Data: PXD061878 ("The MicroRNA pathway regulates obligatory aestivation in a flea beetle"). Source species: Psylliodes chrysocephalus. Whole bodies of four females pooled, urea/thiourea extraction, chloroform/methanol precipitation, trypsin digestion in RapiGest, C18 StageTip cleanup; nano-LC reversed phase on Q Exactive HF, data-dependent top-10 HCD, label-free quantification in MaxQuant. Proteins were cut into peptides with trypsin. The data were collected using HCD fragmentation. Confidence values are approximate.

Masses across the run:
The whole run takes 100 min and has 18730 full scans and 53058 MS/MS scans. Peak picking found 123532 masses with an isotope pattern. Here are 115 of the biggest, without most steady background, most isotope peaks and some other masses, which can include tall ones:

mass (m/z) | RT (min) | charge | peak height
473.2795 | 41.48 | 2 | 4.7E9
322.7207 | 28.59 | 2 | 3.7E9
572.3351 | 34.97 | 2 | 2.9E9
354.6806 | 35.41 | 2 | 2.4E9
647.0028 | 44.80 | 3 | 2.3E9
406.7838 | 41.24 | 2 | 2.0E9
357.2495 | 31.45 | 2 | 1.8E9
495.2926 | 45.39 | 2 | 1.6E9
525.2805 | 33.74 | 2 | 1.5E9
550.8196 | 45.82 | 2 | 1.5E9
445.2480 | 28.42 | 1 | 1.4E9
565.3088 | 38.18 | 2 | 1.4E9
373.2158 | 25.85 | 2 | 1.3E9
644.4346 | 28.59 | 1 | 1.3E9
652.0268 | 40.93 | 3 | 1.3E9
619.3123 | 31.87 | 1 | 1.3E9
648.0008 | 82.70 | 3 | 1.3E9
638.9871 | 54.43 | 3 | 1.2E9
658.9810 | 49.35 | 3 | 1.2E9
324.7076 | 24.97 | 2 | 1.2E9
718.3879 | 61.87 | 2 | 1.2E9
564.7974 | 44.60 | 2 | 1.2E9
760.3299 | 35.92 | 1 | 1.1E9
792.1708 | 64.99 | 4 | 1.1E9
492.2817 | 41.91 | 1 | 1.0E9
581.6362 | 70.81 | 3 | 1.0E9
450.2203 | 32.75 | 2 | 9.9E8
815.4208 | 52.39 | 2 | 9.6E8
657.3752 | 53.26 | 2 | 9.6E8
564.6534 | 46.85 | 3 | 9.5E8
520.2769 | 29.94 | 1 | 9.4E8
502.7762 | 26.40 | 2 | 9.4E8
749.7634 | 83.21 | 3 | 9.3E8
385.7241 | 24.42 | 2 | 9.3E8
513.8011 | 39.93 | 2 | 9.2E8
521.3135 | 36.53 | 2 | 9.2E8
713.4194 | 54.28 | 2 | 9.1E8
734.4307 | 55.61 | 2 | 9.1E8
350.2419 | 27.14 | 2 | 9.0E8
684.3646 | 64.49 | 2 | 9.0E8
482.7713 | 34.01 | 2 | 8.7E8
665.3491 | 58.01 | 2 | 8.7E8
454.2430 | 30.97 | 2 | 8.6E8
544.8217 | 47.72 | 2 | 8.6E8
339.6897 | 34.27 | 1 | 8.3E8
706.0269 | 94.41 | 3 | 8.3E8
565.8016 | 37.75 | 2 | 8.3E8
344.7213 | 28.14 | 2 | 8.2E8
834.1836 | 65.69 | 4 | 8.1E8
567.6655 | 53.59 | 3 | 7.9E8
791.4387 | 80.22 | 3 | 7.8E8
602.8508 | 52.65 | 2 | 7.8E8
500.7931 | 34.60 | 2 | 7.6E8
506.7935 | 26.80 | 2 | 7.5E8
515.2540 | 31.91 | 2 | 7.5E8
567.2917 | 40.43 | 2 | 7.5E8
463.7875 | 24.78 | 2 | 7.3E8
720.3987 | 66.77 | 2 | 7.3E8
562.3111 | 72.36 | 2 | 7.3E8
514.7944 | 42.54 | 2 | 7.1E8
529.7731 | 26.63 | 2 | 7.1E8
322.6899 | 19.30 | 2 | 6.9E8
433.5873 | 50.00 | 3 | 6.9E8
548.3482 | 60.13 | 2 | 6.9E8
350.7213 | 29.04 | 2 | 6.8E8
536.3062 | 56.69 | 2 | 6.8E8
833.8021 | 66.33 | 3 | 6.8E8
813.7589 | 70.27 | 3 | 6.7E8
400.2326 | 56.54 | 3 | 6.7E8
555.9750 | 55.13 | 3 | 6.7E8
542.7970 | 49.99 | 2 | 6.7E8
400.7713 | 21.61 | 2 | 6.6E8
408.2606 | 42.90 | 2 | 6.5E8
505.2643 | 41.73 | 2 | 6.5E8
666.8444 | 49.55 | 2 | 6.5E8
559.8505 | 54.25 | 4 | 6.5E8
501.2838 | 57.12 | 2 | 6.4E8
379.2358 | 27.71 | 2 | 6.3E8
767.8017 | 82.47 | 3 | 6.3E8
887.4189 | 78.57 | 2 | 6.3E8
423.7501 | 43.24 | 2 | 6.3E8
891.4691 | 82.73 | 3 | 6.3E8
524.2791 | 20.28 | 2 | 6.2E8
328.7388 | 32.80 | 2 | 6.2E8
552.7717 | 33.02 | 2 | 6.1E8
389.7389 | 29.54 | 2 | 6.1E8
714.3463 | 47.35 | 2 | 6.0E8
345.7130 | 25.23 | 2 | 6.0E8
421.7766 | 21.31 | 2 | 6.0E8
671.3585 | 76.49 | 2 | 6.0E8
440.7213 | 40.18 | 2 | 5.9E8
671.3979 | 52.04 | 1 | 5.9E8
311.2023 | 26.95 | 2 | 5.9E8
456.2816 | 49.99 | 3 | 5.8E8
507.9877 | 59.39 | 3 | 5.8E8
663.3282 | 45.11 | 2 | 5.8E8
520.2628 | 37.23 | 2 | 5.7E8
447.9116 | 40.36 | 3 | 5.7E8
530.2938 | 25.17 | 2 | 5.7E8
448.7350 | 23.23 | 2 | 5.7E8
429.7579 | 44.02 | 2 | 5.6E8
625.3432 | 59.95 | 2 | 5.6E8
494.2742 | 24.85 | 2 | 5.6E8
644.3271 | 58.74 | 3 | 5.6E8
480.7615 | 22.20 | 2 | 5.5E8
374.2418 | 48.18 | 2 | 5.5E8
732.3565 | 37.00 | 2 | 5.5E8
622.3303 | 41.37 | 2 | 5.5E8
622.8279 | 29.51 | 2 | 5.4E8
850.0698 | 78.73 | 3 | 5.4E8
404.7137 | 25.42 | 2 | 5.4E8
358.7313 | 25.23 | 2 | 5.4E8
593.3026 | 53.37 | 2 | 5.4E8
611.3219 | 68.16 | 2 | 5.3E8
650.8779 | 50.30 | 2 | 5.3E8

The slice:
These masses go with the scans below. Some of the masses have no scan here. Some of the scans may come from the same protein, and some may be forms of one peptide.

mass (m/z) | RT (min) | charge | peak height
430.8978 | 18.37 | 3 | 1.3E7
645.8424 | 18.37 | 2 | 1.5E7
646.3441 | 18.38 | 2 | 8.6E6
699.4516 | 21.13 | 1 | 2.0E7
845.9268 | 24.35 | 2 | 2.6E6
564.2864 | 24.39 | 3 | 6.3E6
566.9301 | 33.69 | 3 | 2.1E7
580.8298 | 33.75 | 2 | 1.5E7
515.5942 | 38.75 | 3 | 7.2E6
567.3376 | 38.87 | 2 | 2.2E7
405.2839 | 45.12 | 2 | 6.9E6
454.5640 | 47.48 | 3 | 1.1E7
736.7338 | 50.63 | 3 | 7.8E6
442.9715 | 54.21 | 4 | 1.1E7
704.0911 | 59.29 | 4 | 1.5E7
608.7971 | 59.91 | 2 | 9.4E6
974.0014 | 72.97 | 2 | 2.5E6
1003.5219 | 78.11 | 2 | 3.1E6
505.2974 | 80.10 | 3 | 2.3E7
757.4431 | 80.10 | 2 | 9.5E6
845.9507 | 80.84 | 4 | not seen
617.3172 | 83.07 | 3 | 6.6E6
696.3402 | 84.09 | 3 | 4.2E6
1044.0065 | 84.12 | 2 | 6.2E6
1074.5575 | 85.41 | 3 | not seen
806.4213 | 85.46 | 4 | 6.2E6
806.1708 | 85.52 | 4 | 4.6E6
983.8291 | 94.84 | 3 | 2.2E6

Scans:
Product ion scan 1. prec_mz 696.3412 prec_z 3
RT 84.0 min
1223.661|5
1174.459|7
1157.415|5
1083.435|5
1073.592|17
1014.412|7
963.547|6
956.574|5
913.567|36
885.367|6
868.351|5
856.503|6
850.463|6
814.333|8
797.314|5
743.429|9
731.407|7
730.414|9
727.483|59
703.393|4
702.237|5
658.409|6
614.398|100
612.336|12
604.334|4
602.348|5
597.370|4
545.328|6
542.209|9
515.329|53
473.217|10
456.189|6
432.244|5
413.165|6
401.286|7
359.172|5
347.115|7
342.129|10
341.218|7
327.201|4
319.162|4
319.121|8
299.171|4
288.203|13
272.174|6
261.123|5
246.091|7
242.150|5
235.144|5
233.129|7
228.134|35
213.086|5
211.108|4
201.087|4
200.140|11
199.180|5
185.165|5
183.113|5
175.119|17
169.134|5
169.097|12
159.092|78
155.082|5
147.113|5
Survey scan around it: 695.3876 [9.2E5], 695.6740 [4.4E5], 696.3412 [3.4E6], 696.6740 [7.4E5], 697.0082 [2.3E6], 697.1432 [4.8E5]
Marked peaks: 175.119 y1 | 288.203 y2 | 401.286 y3 | 515.329 y4 | 614.398 y5 | 727.483 y6 | 913.567 y7 | 1073.592 y8 | 228.134 b2 | 359.172 b3 | 473.217 b4 | 814.333 b7 | 885.367 b8 | 1014.412 b9 | 1174.459 b10 | 597.370 y5-NH3 | 211.108 b2-NH3 | 456.189 b4-NH3 | 797.314 b7-NH3 | 868.351 b8-NH3 | 1157.415 b10-NH3 | 200.140 a2 | 201.087 EA internal | 213.086 PD internal | 246.091 NM internal | 319.121 C(+57.02)W-CO internal | 327.201 IVN internal | 341.218 NLI internal | 342.129 PDE internal | 347.115 C(+57.02)W internal | 413.165 PDEA internal | 542.209 PDEAE internal | 702.237 PDEAEC(+57.02) internal | 159.092 imm. W
Possible identities:
1. LNMNPDEAEC(+57.02)WIVNLIR - 0.99

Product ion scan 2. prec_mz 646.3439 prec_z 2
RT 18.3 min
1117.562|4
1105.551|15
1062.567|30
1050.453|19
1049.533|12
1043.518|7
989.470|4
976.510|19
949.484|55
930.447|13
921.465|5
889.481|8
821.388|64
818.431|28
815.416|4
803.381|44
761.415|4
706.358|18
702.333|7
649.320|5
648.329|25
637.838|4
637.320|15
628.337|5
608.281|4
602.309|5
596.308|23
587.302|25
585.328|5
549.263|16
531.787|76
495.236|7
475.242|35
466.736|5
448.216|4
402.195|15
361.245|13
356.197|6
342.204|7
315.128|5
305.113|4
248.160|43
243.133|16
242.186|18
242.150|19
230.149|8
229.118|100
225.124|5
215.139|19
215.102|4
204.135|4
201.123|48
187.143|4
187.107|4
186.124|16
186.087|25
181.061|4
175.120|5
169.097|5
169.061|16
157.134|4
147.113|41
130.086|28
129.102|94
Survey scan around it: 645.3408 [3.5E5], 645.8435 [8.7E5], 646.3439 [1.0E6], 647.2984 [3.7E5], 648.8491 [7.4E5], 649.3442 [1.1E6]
Marked peaks: 147.113 y1 | 248.160 y2 | 361.245 y3 | 706.358 y6 | 821.388 y7 | 949.484 y8 | 475.242 y8++ | 1062.567 y9 | 531.787 y9++ | 596.308 y10++ | 229.118 b2 | 342.204 b3 | 585.328 b5 | 930.447 b8 | 1043.518 b9 | 129.102 y1-H2O | 130.086 y1-NH3 | 230.149 y2-H2O | 803.381 y7-H2O | 402.195 y7-H2O++ | 466.736 y8-NH3++ | 587.302 y10-H2O++ | 201.123 a2 | 187.143 IT-CO internal | 215.139 IT internal | 225.124 EI-H2O internal | 242.186 IK internal | 243.133 EI internal
Possible identities:
1. VEIKDESEITK with an M+1 precursor - 0.99

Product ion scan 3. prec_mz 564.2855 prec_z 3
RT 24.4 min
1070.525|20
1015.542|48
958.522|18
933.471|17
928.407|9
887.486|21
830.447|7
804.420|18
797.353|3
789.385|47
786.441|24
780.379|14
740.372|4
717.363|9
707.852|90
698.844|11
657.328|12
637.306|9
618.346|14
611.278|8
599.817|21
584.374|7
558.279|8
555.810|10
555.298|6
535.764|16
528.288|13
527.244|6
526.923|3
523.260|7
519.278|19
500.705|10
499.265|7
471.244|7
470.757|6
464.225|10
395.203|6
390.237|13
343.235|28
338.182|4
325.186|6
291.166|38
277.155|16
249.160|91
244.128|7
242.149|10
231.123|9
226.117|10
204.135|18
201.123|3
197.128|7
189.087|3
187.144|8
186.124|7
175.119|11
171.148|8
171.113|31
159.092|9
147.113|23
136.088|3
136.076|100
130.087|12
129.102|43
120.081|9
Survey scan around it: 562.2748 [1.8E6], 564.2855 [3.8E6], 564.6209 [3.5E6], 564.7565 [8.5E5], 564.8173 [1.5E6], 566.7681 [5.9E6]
Marked peaks: 147.113 y1 | 204.135 y2 | 291.166 y3 | 390.237 y4 | 519.278 y5 | 618.346 y6 | 804.420 y7 | 933.471 y8 | 1070.525 y9 | 535.764 y9++ | 599.817 y10++ | 657.328 y11++ | 707.852 y12++ | 789.385 y13++ | 277.155 b2 | 129.102 y1-H2O | 130.087 y1-NH3 | 186.124 y2-H2O | 698.844 y12-H2O++ | 780.379 y13-H2O++ | 740.372 b6-H2O | 249.160 a2 | 558.279 parent-H2O+++ | 244.128 DK internal | 395.203 KHE internal | 136.076 imm. Y | 159.092 imm. W
Possible identities:
1. LYTDKHEWVEVSGK - 0.99

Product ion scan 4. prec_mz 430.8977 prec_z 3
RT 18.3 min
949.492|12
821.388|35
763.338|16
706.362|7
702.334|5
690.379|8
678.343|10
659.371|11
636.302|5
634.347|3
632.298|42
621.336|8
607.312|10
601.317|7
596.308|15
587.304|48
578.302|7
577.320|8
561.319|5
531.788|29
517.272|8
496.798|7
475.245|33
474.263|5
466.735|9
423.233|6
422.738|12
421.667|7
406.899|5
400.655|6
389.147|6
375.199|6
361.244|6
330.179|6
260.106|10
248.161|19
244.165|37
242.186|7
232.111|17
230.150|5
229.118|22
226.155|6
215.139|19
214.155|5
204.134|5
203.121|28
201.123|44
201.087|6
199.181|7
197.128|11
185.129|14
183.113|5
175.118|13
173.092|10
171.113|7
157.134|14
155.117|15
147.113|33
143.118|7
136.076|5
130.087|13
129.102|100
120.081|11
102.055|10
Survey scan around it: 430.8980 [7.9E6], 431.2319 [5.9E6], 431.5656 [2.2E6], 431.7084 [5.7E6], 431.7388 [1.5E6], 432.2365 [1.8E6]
Marked peaks: 147.113 y1 | 248.161 y2 | 361.244 y3 | 577.320 y5 | 706.362 y6 | 821.388 y7 | 949.492 y8 | 475.245 y8++ | 531.788 y9++ | 596.308 y10++ | 229.118 b2 | 129.102 y1-H2O | 130.087 y1-NH3 | 230.150 y2-H2O | 466.735 y8-NH3++ | 587.304 y10-H2O++ | 201.123 a2 | 102.055 imm. E
Possible identities:
1. VEIKDESEITK - 0.99

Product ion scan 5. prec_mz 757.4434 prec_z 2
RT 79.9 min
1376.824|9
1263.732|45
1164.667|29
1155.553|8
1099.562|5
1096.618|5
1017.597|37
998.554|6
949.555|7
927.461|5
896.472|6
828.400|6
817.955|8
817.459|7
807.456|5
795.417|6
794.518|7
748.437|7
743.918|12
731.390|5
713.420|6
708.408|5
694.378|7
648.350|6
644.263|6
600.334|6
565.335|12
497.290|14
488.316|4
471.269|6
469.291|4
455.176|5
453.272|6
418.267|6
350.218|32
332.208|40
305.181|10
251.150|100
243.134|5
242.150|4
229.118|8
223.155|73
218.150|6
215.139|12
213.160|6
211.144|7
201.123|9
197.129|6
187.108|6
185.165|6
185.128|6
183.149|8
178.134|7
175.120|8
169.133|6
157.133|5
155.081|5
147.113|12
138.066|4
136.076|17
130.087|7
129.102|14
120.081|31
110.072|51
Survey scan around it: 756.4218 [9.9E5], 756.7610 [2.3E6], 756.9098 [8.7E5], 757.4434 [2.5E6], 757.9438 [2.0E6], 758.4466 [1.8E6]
Marked peaks: 147.113 y1 | 218.150 y2 | 305.181 y3 | 418.267 y4 | 565.335 y5 | 694.378 y6 | 807.456 y7 | 1017.597 y9 | 1164.667 y10 | 1263.732 y11 | 1376.824 y12 | 251.150 b2 | 350.218 b3 | 497.290 b4 | 949.555 b8 | 1096.618 b9 | 129.102 y1-H2O | 130.087 y1-NH3 | 201.123 y2-NH3 | 332.208 b3-H2O | 223.155 a2 | 469.291 a4 | 748.437 parent-H2O++ | 183.149 PL-CO internal | 185.165 LV-CO internal | 211.144 PL internal | 213.160 LV internal | 215.139 LE-CO internal | 243.134 LE internal | 453.272 PLLE internal | 713.420 PLLEFL internal | 110.072 imm. H | 120.081 imm. F
Possible identities:
1. HLVFPLLEFLSAK - 0.99

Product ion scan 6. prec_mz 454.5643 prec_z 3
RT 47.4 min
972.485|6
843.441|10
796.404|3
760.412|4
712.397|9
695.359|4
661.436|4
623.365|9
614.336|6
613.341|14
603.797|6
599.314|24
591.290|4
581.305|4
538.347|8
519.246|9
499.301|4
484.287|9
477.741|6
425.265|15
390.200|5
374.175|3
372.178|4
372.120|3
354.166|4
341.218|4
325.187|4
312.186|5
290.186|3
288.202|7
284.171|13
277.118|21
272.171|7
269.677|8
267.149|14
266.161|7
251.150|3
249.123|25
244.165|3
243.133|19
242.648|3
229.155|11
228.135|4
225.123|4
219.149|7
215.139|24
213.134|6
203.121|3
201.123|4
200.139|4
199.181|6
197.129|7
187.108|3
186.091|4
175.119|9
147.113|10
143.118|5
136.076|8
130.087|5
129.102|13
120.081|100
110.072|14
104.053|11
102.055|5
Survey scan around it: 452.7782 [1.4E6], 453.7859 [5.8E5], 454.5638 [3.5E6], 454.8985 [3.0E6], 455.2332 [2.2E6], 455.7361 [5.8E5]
Marked peaks: 147.113 y1 | 284.171 y2 | 484.287 y4 | 242.648 y4++ | 599.314 y5 | 712.397 y6 | 843.441 y7 | 972.485 y8 | 277.118 b2 | 390.200 b3 | 519.246 b4 | 129.102 y1-H2O | 130.087 y1-NH3 | 266.161 y2-H2O | 267.149 y2-NH3 | 581.305 y5-H2O | 477.741 y8-H2O++ | 249.123 a2 | 201.123 SL internal | 215.139 EI-CO internal | 225.123 EI-H2O internal | 243.133 EI internal | 251.150 LH internal | 354.166 EIE-H2O internal | 372.178 EIE internal | 374.175 IEM internal | 102.055 imm. E | 104.053 imm. M | 110.072 imm. H | 120.081 imm. F
Possible identities:
1. FEIEMIDSLHK - 0.99

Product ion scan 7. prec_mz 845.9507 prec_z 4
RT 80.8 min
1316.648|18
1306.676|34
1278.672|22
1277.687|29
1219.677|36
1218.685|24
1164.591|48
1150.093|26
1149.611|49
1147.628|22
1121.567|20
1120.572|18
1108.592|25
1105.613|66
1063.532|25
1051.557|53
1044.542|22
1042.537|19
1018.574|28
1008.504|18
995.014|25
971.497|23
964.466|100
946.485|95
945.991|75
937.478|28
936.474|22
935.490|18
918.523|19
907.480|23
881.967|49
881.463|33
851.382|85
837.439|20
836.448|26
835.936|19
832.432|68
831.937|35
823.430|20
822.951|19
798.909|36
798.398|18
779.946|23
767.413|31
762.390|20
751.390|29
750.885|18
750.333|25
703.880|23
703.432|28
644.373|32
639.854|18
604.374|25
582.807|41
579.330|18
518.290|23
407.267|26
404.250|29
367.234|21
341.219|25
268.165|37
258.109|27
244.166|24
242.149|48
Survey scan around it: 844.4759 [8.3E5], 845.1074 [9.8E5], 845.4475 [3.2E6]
Marked peaks: 750.333 y6 | 851.382 y7 | 964.466 y8 | 1063.532 y9 | 579.330 b5 | 518.290 b9++ | 1164.591 b10 | 582.807 b10++ | 1277.687 b11 | 767.413 b13++ | 831.937 b14++ | 881.463 b15++ | 945.991 b16++ | 823.430 b14-NH3++ | 937.478 b16-NH3++ | 1042.537 b18-NH3++ | 1149.611 b20-NH3++ | 832.432 b14++ isotope | 881.967 b15++ isotope | 946.485 b16++ isotope
Possible identities:
1. RSHVVSQLQELQQEVEPILTVITDEEVMK with an M+3 precursor - 0.90

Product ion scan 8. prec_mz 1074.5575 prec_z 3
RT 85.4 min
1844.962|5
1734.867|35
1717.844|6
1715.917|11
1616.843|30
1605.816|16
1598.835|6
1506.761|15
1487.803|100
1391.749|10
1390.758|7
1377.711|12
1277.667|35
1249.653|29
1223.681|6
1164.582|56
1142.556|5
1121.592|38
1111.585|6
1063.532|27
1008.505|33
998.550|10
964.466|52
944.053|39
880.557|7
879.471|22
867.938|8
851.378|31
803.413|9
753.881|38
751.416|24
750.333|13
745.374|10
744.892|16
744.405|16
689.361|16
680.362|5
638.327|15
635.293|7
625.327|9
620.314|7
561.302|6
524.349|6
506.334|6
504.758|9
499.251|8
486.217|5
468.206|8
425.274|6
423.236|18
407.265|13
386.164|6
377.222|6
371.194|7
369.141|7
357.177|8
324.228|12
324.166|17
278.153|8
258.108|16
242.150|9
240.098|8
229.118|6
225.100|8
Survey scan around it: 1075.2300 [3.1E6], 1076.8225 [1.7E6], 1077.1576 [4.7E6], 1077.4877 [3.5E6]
Marked peaks: 278.153 y2 | 377.222 y3 | 750.333 y6 | 851.378 y7 | 964.466 y8 | 1063.532 y9 | 1164.582 y10 | 1277.667 y11 | 1390.758 y12 | 1487.803 y13 | 744.405 y13++ | 1616.843 y14 | 1715.917 y15 | 1844.962 y16 | 225.100 b2 | 324.166 b3 | 423.236 b4 | 638.327 b6 | 751.416 b7 | 879.471 b8 | 1008.505 b9 | 504.758 b9++ | 1121.592 b10 | 561.302 b10++ | 1249.653 b11 | 625.327 b11++ | 1377.711 b12 | 689.361 b12++ | 1506.761 b13 | 753.881 b13++ | 1605.816 b14 | 803.413 b14++ | 1734.867 b15 | 867.938 b15++ | 1598.835 y14-H2O | 620.314 b6-H2O | 680.362 b12-H2O++ | 745.374 b13-NH3++ | 1717.844 b15-NH3 | 229.118 EV internal | 240.098 QE-H2O internal | 242.150 QL internal | 258.108 QE internal | 324.228 PIL internal | 357.177 QEV internal | 371.194 LQE internal | 386.164 QQE internal | 425.274 PILT internal | 486.217 QEVE internal | 499.251 QLQE internal
Possible identities:
1. SHVVSQLQELQQEVEPILTVITDEEVMK - 0.99

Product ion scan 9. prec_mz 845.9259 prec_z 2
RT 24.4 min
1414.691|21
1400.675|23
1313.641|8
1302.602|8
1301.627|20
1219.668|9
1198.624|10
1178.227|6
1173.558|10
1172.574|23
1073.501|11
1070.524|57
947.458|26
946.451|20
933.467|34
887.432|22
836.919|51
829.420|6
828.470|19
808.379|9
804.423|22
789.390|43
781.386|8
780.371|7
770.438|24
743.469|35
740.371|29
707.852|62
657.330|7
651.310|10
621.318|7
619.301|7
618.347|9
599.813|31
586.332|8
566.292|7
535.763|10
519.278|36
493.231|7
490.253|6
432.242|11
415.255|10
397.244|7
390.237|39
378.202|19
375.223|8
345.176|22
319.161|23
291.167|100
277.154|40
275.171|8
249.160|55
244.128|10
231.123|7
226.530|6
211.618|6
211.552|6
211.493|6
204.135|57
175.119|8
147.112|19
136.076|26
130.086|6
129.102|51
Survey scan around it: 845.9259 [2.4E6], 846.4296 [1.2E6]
Same neutral mass as scan 3, in a different charge state and at about the same time. Recurring here: scan 3's y7, y8, y9, y9++, y10++, y11++, y12++ and y13++.
Marked peaks: 147.112 y1 | 204.135 y2 | 291.167 y3 | 390.237 y4 | 519.278 y5 | 618.347 y6 | 804.423 y7 | 933.467 y8 | 1070.524 y9 | 535.763 y9++ | 1198.624 y10 | 599.813 y10++ | 1313.641 y11 | 657.330 y11++ | 1414.691 y12 | 707.852 y12++ | 789.390 y13++ | 277.154 b2 | 378.202 b3 | 493.231 b4 | 621.318 b5 | 887.432 b7 | 1073.501 b8 | 1172.574 b9 | 1301.627 b10 | 651.310 b10++ | 1400.675 b11 | 129.102 y1-H2O | 130.086 y1-NH3 | 780.371 y13-H2O++ | 740.371 b6-H2O | 249.160 a2 | 836.919 parent-H2O++ | 244.128 DK internal | 345.176 TDK internal | 136.076 imm. Y
Possible identities:
1. LYTDKHEWVEVSGK - 0.99

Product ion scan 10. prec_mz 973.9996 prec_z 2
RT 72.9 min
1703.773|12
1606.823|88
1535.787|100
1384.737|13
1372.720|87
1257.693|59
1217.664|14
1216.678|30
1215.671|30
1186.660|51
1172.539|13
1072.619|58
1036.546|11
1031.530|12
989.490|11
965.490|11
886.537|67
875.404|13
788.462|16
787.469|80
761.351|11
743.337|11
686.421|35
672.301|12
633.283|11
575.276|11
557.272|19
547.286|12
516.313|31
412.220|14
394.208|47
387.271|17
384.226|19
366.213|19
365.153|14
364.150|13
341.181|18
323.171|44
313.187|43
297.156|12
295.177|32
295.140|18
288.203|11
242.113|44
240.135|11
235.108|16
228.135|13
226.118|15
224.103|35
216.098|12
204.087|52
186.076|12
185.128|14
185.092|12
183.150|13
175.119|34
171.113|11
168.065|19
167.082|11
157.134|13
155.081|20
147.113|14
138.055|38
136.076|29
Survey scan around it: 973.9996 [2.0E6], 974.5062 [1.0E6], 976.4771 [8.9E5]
Marked peaks: 175.119 y1 | 288.203 y2 | 387.271 y3 | 516.313 y4 | 686.421 y6 | 787.469 y7 | 886.537 y8 | 1072.619 y9 | 1186.660 y10 | 1257.693 y11 | 1372.720 y12 | 1535.787 y13 | 1606.823 y14 | 155.081 b2 | 242.113 b3 | 341.181 b4 | 412.220 b5 | 575.276 b6 | 761.351 b8 | 224.103 b3-H2O | 323.171 b4-H2O | 394.208 b5-H2O | 557.272 b6-H2O | 672.301 b7-H2O | 743.337 b8-H2O | 313.187 a4 | 384.226 a5 | 547.286 a6 | 965.490 parent-NH3++ | 167.082 PS-H2O internal | 171.113 VA internal | 185.092 PS internal | 235.108 AY internal | 136.076 imm. Y
Possible identities:
1. GPSVAYDANWVTGIEVLR - 0.75

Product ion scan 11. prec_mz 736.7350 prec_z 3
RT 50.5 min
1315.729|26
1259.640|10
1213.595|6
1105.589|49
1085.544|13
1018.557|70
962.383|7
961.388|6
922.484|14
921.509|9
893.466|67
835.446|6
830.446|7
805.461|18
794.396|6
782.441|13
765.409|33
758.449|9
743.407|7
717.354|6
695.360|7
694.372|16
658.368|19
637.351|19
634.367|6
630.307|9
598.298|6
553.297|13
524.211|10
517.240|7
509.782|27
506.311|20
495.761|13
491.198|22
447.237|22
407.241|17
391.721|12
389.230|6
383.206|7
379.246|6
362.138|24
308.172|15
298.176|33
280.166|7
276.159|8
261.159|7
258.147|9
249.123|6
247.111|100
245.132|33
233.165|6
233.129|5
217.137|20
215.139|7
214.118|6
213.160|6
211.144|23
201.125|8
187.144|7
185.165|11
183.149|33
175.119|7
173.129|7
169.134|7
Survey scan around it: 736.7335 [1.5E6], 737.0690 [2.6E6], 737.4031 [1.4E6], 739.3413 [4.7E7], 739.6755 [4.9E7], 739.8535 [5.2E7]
Marked peaks: 276.159 y2 | 758.449 y6 | 921.509 y7 | 1018.557 y8 | 509.782 y8++ | 1105.589 y9 | 553.297 y9++ | 1315.729 y11 | 658.368 y11++ | 308.172 b3 | 407.241 b4 | 506.311 b5 | 637.351 b6 | 694.372 b7 | 765.409 b8 | 383.206 b8++ | 893.466 b9 | 447.237 b9++ | 495.761 b10++ | 258.147 y2-H2O | 389.230 b4-H2O | 379.246 a4 | 173.129 LS-CO internal | 183.149 PL-CO internal | 201.125 LS internal | 211.144 PL internal | 280.166 PLS-H2O internal | 298.176 PLS internal | 517.240 PYQQ internal | 743.407 PYQQLI internal
Possible identities:
1. LGHVVMGAQPLSPYQQLIEK - 0.99

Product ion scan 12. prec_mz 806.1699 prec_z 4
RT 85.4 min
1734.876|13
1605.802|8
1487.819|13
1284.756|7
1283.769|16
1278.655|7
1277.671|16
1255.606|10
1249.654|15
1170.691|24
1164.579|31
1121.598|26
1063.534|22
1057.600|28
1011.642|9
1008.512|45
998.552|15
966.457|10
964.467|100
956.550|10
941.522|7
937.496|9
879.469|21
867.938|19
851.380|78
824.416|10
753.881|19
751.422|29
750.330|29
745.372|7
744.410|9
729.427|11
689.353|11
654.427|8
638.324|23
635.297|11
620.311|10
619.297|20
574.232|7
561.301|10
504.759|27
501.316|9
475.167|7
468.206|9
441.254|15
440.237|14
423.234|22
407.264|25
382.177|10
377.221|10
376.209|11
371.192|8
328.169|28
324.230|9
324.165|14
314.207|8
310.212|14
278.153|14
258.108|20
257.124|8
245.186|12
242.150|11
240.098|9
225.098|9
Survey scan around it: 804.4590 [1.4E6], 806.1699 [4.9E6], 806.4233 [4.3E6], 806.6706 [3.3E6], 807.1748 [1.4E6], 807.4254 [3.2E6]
Same neutral mass as scan 8, in a different charge state and at about the same time. The peaks in common include scan 8's y3, y6, y7, y8, y9, y10, y11 and y13++.
Marked peaks: 278.153 y2 | 377.221 y3 | 750.330 y6 | 851.380 y7 | 964.467 y8 | 1063.534 y9 | 1164.579 y10 | 1277.671 y11 | 744.410 y13++ | 225.098 b2 | 324.165 b3 | 423.234 b4 | 638.324 b6 | 376.209 b7++ | 879.469 b8 | 440.237 b8++ | 1008.512 b9 | 504.759 b9++ | 1121.598 b10 | 561.301 b10++ | 1249.654 b11 | 689.353 b12++ | 753.881 b13++ | 1734.876 b15 | 867.938 b15++ | 620.311 b6-H2O | 745.372 b13-NH3++ | 240.098 QE-H2O internal | 242.150 QL internal | 257.124 QQ internal | 258.108 QE internal | 314.207 LTV internal | 324.230 PIL internal | 371.192 LQE internal | 475.167 TDEE internal
Possible identities:
1. SHVVSQLQELQQEVEPILTVITDEEVMK - 0.99
Likely co-fragmented peptide: MPVILTNLIDNLVR (2+), giving 328.169 b3 | 441.254 b4 | 501.316 y4 | 729.427 y6 | 956.550 y8 | 1057.600 y9 | 1170.691 y10 | 1283.769 y11

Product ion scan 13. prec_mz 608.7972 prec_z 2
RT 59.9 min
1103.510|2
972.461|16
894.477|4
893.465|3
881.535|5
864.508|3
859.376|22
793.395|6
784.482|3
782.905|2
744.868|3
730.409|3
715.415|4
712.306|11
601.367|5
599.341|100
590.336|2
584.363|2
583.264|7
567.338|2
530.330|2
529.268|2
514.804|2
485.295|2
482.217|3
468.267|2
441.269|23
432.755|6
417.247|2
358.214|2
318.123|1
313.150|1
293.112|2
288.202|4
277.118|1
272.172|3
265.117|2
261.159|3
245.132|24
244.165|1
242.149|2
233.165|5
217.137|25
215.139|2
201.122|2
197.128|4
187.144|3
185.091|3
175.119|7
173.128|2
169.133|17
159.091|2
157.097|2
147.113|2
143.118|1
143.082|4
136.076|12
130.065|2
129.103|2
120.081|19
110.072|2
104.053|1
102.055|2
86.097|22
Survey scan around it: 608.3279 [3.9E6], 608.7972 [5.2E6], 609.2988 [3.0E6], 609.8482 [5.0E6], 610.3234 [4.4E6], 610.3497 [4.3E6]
Marked peaks: 175.119 y1 | 482.217 y3 | 583.264 y4 | 712.306 y5 | 859.376 y6 | 972.461 y7 | 1103.510 y8 | 245.132 b2 | 358.214 b3 | 318.123 y2-NH3 | 217.137 a2 | 86.097 imm. L/I | 102.055 imm. E | 104.053 imm. M | 120.081 imm. F
Possible identities:
1. LMIFETFC(+57.02)R - 0.99

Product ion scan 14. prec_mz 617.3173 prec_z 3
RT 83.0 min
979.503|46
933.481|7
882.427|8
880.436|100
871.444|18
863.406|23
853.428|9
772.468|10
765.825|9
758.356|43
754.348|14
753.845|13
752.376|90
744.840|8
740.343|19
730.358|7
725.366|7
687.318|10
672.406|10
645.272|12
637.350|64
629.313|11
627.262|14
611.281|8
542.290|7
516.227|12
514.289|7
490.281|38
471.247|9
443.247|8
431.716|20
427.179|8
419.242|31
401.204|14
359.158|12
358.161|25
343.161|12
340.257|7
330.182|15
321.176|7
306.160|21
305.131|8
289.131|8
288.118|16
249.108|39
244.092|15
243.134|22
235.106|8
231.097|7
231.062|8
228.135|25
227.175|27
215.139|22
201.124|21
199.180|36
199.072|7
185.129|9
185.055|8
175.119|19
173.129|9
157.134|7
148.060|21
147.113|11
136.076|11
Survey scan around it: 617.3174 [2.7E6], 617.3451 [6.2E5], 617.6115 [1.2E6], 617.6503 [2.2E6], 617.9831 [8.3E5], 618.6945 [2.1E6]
Marked peaks: 175.119 y1 | 306.160 y2 | 419.242 y3 | 490.281 y4 | 637.350 y5 | 752.376 y6 | 880.436 y7 | 979.503 y8 | 243.134 b2 | 358.161 b3 | 471.247 b4 | 687.318 b6 | 758.356 b7 | 871.444 b8 | 289.131 y2-NH3 | 863.406 y7-NH3 | 431.716 y7-H2O++ | 740.343 b7-H2O | 853.428 b8-H2O | 215.139 a2 | 443.247 a4 | 730.358 a7 | 157.134 AI-CO internal | 173.129 LS-CO internal | 185.129 AI internal | 201.124 LS internal | 228.135 VQ internal | 244.092 QD internal | 288.118 SEA internal | 343.161 VQD internal | 401.204 LSEA internal
Possible identities:
1. LEDLSEAIVQDFAIMR - 0.99

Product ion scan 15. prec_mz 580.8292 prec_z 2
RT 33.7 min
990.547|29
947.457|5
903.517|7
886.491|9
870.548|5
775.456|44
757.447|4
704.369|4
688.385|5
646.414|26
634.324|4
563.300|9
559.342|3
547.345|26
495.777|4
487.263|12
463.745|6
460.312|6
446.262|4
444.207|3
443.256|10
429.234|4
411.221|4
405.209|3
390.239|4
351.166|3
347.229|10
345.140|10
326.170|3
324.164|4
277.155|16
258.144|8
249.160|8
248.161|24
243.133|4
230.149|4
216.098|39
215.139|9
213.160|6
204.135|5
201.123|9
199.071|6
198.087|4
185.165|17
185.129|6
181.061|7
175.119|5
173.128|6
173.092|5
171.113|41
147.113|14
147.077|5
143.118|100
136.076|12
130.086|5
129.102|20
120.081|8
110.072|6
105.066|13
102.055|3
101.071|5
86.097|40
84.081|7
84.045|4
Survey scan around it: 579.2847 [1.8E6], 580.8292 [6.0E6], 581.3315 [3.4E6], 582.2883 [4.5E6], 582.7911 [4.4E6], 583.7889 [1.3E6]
Marked peaks: 147.113 y1 | 248.161 y2 | 347.229 y3 | 460.312 y4 | 547.345 y5 | 646.414 y6 | 775.456 y7 | 903.517 y8 | 990.547 y9 | 495.777 y9++ | 171.113 b2 | 258.144 b3 | 129.102 y1-H2O | 130.086 y1-NH3 | 757.447 y7-H2O | 886.491 y8-NH3 | 443.256 y8-H2O++ | 487.263 y9-NH3++ | 143.118 a2 | 230.149 a3 | 173.128 IS-CO internal | 185.165 LV-CO internal | 198.087 SQ-H2O internal | 201.123 IS internal | 213.160 LV internal | 216.098 SQ internal | 345.140 SQE internal | 429.234 EVSL internal | 444.207 SQEV internal | 84.045 imm. E-H2O | 84.081 imm. K-NH3 | 86.097 imm. L/I | 101.071 imm. Q | 102.055 imm. E
Possible identities:
1. GISQEVSLVTK - 0.99
Likely co-fragmented peptide: VSHVSTGGGASLELLEGK (3+), giving 204.135 y2 | 324.164 b3 | 446.262 y4 | 559.342 y5 | 688.385 y6

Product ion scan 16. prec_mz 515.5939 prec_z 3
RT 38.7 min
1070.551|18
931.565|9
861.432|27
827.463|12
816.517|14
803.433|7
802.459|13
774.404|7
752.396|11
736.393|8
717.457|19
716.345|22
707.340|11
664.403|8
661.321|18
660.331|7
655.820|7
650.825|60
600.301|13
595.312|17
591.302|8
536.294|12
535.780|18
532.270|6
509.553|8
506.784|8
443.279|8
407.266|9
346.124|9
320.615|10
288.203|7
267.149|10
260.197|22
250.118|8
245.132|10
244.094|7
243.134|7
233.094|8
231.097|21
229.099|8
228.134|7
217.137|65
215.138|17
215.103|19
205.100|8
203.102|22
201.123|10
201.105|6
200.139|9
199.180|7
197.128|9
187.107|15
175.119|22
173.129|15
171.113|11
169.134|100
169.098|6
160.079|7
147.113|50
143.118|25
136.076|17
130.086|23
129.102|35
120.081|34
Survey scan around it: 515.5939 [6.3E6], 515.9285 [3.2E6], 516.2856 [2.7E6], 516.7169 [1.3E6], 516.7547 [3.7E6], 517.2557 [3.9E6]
Marked peaks: 147.113 y1 | 260.197 y2 | 407.266 y3 | 664.403 y5 | 827.463 y6 | 1070.551 y8 | 535.780 y8++ | 600.301 y9++ | 650.825 y10++ | 716.345 y11++ | 245.132 b2 | 129.102 y1-H2O | 130.086 y1-NH3 | 707.340 y11-H2O++ | 217.137 a2 | 346.124 TED internal | 120.081 imm. F | 136.076 imm. Y
Possible identities:
1. LMTEDQYKEFLK - 0.99

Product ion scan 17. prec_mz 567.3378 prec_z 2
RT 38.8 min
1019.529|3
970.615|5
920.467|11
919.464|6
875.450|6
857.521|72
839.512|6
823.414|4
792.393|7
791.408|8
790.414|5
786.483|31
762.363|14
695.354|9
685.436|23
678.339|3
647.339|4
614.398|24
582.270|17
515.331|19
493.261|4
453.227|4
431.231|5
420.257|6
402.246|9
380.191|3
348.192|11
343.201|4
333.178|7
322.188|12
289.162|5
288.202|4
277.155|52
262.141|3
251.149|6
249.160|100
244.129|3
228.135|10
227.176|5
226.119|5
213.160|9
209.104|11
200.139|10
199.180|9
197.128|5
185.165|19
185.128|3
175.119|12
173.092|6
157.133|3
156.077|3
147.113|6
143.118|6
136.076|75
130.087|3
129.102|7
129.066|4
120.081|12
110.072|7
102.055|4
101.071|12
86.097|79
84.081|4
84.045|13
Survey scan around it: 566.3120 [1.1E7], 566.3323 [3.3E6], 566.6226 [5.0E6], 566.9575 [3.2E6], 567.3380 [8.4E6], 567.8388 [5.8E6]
Marked peaks: 175.119 y1 | 289.162 y2 | 402.246 y3 | 515.331 y4 | 614.398 y5 | 685.436 y6 | 786.483 y7 | 857.521 y8 | 277.155 b2 | 348.192 b3 | 839.512 y8-H2O | 420.257 y8-H2O++ | 431.231 b4-H2O | 249.160 a2 | 157.133 LA-CO internal | 173.092 AT internal | 185.128 LA internal | 185.165 VI-CO internal | 199.180 II-CO internal | 200.139 IN-CO internal | 213.160 VI internal | 226.119 ATA-H2O internal | 227.176 II internal | 228.135 IN internal | 244.129 ATA internal | 86.097 imm. L/I | 136.076 imm. Y
Possible identities:
1. YLATAVIINR - 0.99

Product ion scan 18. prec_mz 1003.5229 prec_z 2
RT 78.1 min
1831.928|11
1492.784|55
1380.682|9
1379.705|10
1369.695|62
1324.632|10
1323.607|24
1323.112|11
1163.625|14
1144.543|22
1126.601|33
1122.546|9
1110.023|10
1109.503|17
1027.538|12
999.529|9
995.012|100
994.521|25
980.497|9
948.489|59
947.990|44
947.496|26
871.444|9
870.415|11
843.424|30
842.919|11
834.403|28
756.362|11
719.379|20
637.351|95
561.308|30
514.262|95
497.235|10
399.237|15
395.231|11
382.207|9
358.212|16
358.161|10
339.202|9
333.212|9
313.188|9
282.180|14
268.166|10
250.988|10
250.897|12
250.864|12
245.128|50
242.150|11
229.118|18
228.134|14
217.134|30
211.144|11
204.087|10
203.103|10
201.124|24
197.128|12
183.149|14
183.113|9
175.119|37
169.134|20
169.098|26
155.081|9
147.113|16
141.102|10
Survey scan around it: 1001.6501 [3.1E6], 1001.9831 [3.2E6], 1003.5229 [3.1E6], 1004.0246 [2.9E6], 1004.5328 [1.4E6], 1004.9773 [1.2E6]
Relative to scan 14, this peptide measures about 156.10 Da heavier. Shared peaks include scan 14's y1 and y5. Moved by the same mass: scan 14's b2 to 399.237 (b3 here), b3 to 514.262 (b4 here), b6 to 843.424 (b7 here), b8 to 1027.538 (b9 here).
Marked peaks: 175.119 y1 | 637.351 y5 | 1163.625 y10 | 1379.705 y12 | 1492.784 y13 | 399.237 b3 | 514.262 b4 | 843.424 b7 | 1027.538 b9 | 1126.601 b10 | 1369.695 b12 | 1831.928 b16 | 382.207 b3-NH3 | 497.235 b4-NH3 | 994.521 parent-H2O++ | 995.012 parent-NH3++ | 183.113 LS-H2O internal | 201.124 LS internal | 228.134 VQ internal | 229.118 DL internal | 358.161 LED internal
Possible identities:
1. RLEDLSEAIVQDFAIMR - 0.99

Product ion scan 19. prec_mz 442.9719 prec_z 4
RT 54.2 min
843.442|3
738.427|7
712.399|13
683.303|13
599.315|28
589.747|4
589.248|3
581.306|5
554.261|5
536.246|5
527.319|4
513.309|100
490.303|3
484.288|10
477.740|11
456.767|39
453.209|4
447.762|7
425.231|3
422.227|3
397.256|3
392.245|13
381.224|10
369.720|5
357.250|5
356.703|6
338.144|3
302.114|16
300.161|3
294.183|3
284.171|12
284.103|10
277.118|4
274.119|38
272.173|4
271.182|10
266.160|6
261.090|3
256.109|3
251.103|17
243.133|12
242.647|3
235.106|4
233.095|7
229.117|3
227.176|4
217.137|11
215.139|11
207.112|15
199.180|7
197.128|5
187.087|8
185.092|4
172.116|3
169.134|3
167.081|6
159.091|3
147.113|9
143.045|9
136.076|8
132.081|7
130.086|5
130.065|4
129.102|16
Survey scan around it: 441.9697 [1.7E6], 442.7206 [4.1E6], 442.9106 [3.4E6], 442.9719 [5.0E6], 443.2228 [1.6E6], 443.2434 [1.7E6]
Marked peaks: 147.113 y1 | 284.171 y2 | 397.256 y3 | 484.288 y4 | 242.647 y4++ | 599.315 y5 | 300.161 y5++ | 712.399 y6 | 356.703 y6++ | 843.442 y7 | 422.227 y7++ | 554.261 b4 | 683.303 b5 | 129.102 y1-H2O | 130.086 y1-NH3 | 266.160 y2-H2O | 581.306 y5-H2O | 477.740 y8-H2O++ | 261.090 b2-H2O | 536.246 b4-H2O | 251.103 a2 | 453.209 DSLH internal | 136.076 imm. Y
Possible identities:
1. DYKFEIEMIDSLHK with an M+1 precursor - 0.99

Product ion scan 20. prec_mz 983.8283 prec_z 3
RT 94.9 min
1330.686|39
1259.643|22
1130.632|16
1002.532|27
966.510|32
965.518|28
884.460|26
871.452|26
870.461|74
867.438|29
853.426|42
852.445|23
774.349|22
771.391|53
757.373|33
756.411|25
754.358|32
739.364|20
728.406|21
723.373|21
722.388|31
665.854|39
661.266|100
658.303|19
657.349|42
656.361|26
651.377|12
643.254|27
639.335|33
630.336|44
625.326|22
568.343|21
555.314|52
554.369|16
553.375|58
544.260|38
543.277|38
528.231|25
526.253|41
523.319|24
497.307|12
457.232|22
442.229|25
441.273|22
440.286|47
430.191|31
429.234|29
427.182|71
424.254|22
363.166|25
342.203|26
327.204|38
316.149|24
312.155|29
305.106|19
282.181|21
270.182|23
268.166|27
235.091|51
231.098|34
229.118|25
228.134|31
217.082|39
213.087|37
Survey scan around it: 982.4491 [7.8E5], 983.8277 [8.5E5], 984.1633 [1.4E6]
Marked peaks: 235.091 y2 | 661.266 y6 | 774.349 y7 | 270.182 b3 | 440.286 b5 | 553.375 b6 | 1130.632 b11 | 1259.643 b12 | 1330.686 b13 | 217.082 y2-H2O | 643.254 y6-H2O | 312.155 PDV internal | 316.149 VDT internal | 363.166 QYA internal | 427.182 PDVD internal | 442.229 QEAL internal | 528.231 PDVDT internal
Possible identities:
1. VGIIGISQYAQEALGDVVYAQLPDVDTD - 0.90

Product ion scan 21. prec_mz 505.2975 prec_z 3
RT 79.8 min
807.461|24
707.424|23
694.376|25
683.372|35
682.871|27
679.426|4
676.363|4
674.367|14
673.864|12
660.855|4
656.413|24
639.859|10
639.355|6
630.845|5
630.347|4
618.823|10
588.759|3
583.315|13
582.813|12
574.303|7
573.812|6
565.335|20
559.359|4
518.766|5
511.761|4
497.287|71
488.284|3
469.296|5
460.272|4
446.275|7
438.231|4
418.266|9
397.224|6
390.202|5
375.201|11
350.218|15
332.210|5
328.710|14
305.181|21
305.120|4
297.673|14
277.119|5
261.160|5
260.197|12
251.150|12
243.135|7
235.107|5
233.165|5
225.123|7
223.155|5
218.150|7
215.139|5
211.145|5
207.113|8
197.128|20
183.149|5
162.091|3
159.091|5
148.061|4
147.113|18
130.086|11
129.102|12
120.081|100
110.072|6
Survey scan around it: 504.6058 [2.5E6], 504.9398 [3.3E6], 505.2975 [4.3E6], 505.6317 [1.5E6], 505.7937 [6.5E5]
Same neutral mass as scan 5, at another charge and at about the same time. The peaks in common include scan 5's b4, y1, y2, y3, y4, y5, y6 and y7.
Marked peaks: 147.113 y1 | 218.150 y2 | 305.181 y3 | 418.266 y4 | 565.335 y5 | 694.376 y6 | 807.461 y7 | 251.150 b2 | 350.218 b3 | 497.287 b4 | 297.673 b5++ | 707.424 b6 | 129.102 y1-H2O | 130.086 y1-NH3 | 676.363 y6-H2O | 332.210 b3-H2O | 223.155 a2 | 469.296 a4 | 679.426 a6 | 183.149 PL-CO internal | 211.145 PL internal | 215.139 LE-CO internal | 225.123 LE-H2O internal | 233.165 FL-CO internal | 243.135 LE internal | 261.160 FL internal | 277.119 EF internal | 390.202 LEF internal | 110.072 imm. H | 120.081 imm. F
Possible identities:
1. HLVFPLLEFLSAK - 0.99

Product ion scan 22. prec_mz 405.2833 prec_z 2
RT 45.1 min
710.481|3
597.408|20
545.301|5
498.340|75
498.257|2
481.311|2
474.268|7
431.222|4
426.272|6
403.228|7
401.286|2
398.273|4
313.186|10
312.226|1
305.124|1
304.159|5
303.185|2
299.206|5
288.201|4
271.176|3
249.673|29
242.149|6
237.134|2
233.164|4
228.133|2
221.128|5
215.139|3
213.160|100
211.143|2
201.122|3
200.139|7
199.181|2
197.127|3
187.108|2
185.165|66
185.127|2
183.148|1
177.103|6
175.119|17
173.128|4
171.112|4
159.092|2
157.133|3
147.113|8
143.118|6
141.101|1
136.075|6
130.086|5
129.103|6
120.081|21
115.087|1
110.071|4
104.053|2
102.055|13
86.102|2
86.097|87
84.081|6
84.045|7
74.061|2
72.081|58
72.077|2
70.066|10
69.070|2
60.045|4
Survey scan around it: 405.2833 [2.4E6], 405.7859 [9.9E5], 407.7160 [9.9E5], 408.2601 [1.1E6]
Marked peaks: 175.119 y1 | 288.201 y2 | 401.286 y3 | 498.340 y4 | 249.673 y4++ | 597.408 y5 | 299.206 y5++ | 710.481 y6 | 213.160 b2 | 312.226 b3 | 271.176 y2-NH3 | 481.311 y4-NH3 | 185.165 a2 | 183.148 PI-CO internal | 197.127 VP internal | 211.143 PI internal | 70.066 imm. P | 72.081 imm. V | 86.097 imm. L/I
Possible identities:
1. VLVPILR - 0.99

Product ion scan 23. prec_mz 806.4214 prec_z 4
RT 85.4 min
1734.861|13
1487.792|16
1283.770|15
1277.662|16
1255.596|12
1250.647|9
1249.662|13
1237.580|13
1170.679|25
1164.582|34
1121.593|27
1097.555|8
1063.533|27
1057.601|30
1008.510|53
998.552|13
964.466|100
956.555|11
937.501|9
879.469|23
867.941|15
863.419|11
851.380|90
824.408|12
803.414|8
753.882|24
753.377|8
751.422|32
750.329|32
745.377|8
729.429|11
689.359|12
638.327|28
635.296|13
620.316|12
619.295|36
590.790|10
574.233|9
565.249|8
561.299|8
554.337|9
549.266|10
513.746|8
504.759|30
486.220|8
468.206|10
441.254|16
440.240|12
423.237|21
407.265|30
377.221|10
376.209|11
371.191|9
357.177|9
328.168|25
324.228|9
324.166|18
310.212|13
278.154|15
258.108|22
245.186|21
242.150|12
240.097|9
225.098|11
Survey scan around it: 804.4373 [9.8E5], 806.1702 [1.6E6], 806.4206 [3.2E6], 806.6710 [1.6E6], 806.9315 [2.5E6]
Marked peaks: 278.154 y2 | 377.221 y3 | 750.329 y6 | 851.380 y7 | 964.466 y8 | 1063.533 y9 | 1164.582 y10 | 1277.662 y11 | 1487.792 y13 | 225.098 b2 | 324.166 b3 | 423.237 b4 | 638.327 b6 | 376.209 b7++ | 879.469 b8 | 440.240 b8++ | 1008.510 b9 | 504.759 b9++ | 1121.593 b10 | 561.299 b10++ | 1249.662 b11 | 689.359 b12++ | 753.882 b13++ | 803.414 b14++ | 1734.861 b15 | 867.941 b15++ | 620.316 b6-H2O | 745.377 b13-NH3++ | 240.097 QE-H2O internal | 242.150 QL internal | 258.108 QE internal | 324.228 PIL internal | 357.177 QEV internal | 371.191 LQE internal | 486.220 QEVE internal
Possible identities:
1. SHVVSQLQELQQEVEPILTVITDEEVMK with an M+1 precursor - 0.99

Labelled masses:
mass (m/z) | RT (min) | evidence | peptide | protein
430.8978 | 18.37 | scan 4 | VEIKDESEITK | Glycine cleavage system H protein (A0A9P0GCI5)
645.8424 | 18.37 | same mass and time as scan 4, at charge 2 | VEIKDESEITK | Glycine cleavage system H protein (A0A9P0GCI5)
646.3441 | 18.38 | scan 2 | VEIKDESEITK with an M+1 precursor | Glycine cleavage system H protein (A0A9P0GCI5)
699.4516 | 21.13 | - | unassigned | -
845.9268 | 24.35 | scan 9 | LYTDKHEWVEVSGK | Glycine cleavage system H protein (A0A9P0GCI5)
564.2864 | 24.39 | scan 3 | LYTDKHEWVEVSGK | Glycine cleavage system H protein (A0A9P0GCI5)
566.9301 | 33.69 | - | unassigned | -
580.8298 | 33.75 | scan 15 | GISQEVSLVTK | GOLD domain-containing protein (A0A9P0CIH2)
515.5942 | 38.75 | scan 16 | LMTEDQYKEFLK | Glycine cleavage system H protein (A0A9P0GCI5)
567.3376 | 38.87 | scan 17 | YLATAVIINR | Eukaryotic translation initiation factor 3 subunit E (A0A9P0D885)
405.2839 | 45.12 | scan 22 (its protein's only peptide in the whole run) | VLVPILR | Glucose-fructose oxidoreductase domain-containing protein 1 (A0A9P0G6W3) (rests on one peptide)
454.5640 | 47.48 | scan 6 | FEIEMIDSLHK | Eukaryotic translation initiation factor 3 subunit E (A0A9P0D885)
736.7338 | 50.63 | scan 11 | LGHVVMGAQPLSPYQQLIEK | Eukaryotic translation initiation factor 3 subunit E (A0A9P0D885)
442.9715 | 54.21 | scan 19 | DYKFEIEMIDSLHK with an M+1 precursor | Eukaryotic translation initiation factor 3 subunit E (A0A9P0D885)
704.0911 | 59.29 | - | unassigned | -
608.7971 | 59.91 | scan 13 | LMIFETFC(+57.02)R | Eukaryotic translation initiation factor 3 subunit E (A0A9P0D885)
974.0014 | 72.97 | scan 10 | GPSVAYDANWVTGIEVLR (uncertain) | -
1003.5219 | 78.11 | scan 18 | RLEDLSEAIVQDFAIMR | GOLD domain-containing protein (A0A9P0CIH2)
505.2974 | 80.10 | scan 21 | HLVFPLLEFLSAK | Eukaryotic translation initiation factor 3 subunit E (A0A9P0D885)
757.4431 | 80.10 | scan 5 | HLVFPLLEFLSAK | Eukaryotic translation initiation factor 3 subunit E (A0A9P0D885)
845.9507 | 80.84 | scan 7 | RSHVVSQLQELQQEVEPILTVITDEEVMK with an M+3 precursor | Eukaryotic translation initiation factor 3 subunit E (A0A9P0D885)
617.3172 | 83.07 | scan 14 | LEDLSEAIVQDFAIMR | GOLD domain-containing protein (A0A9P0CIH2)
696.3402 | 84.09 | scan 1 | LNMNPDEAEC(+57.02)WIVNLIR | Eukaryotic translation initiation factor 3 subunit E (A0A9P0D885)
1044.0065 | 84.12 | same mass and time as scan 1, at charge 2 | LNMNPDEAEC(+57.02)WIVNLIR | Eukaryotic translation initiation factor 3 subunit E (A0A9P0D885)
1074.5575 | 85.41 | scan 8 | SHVVSQLQELQQEVEPILTVITDEEVMK | Eukaryotic translation initiation factor 3 subunit E (A0A9P0D885)
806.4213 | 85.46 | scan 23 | SHVVSQLQELQQEVEPILTVITDEEVMK with an M+1 precursor | Eukaryotic translation initiation factor 3 subunit E (A0A9P0D885)
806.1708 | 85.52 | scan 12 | SHVVSQLQELQQEVEPILTVITDEEVMK | Eukaryotic translation initiation factor 3 subunit E (A0A9P0D885)
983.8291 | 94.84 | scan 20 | VGIIGISQYAQEALGDVVYAQLPDVDTD | Glycine cleavage system H protein (A0A9P0GCI5)

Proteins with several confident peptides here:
- Scans 1, 5, 6, 7, 8, 11, 12, 13, 17, 19, 21 and 23: 9 peptides of Eukaryotic translation initiation factor 3 subunit E (PSYICH_LOCUS14925, A0A9P0D885). These scans cover residues 17-29, 75-103, 121-134, 260-269, 339-347, 361-377 and 389-408 of its 440 residues.
- Scans 2, 3, 4, 9, 16 and 20: 4 peptides of Glycine cleavage system H protein (PSYICH_LOCUS9288, A0A9P0GCI5). These scans cover residues 42-83 and 137-159 of its 164 residues.
- Scans 14, 15 and 18: 3 peptides of GOLD domain-containing protein (PSYICH_LOCUS3261, A0A9P0CIH2). These scans cover residues 103-113 and 139-155 of its 205 residues.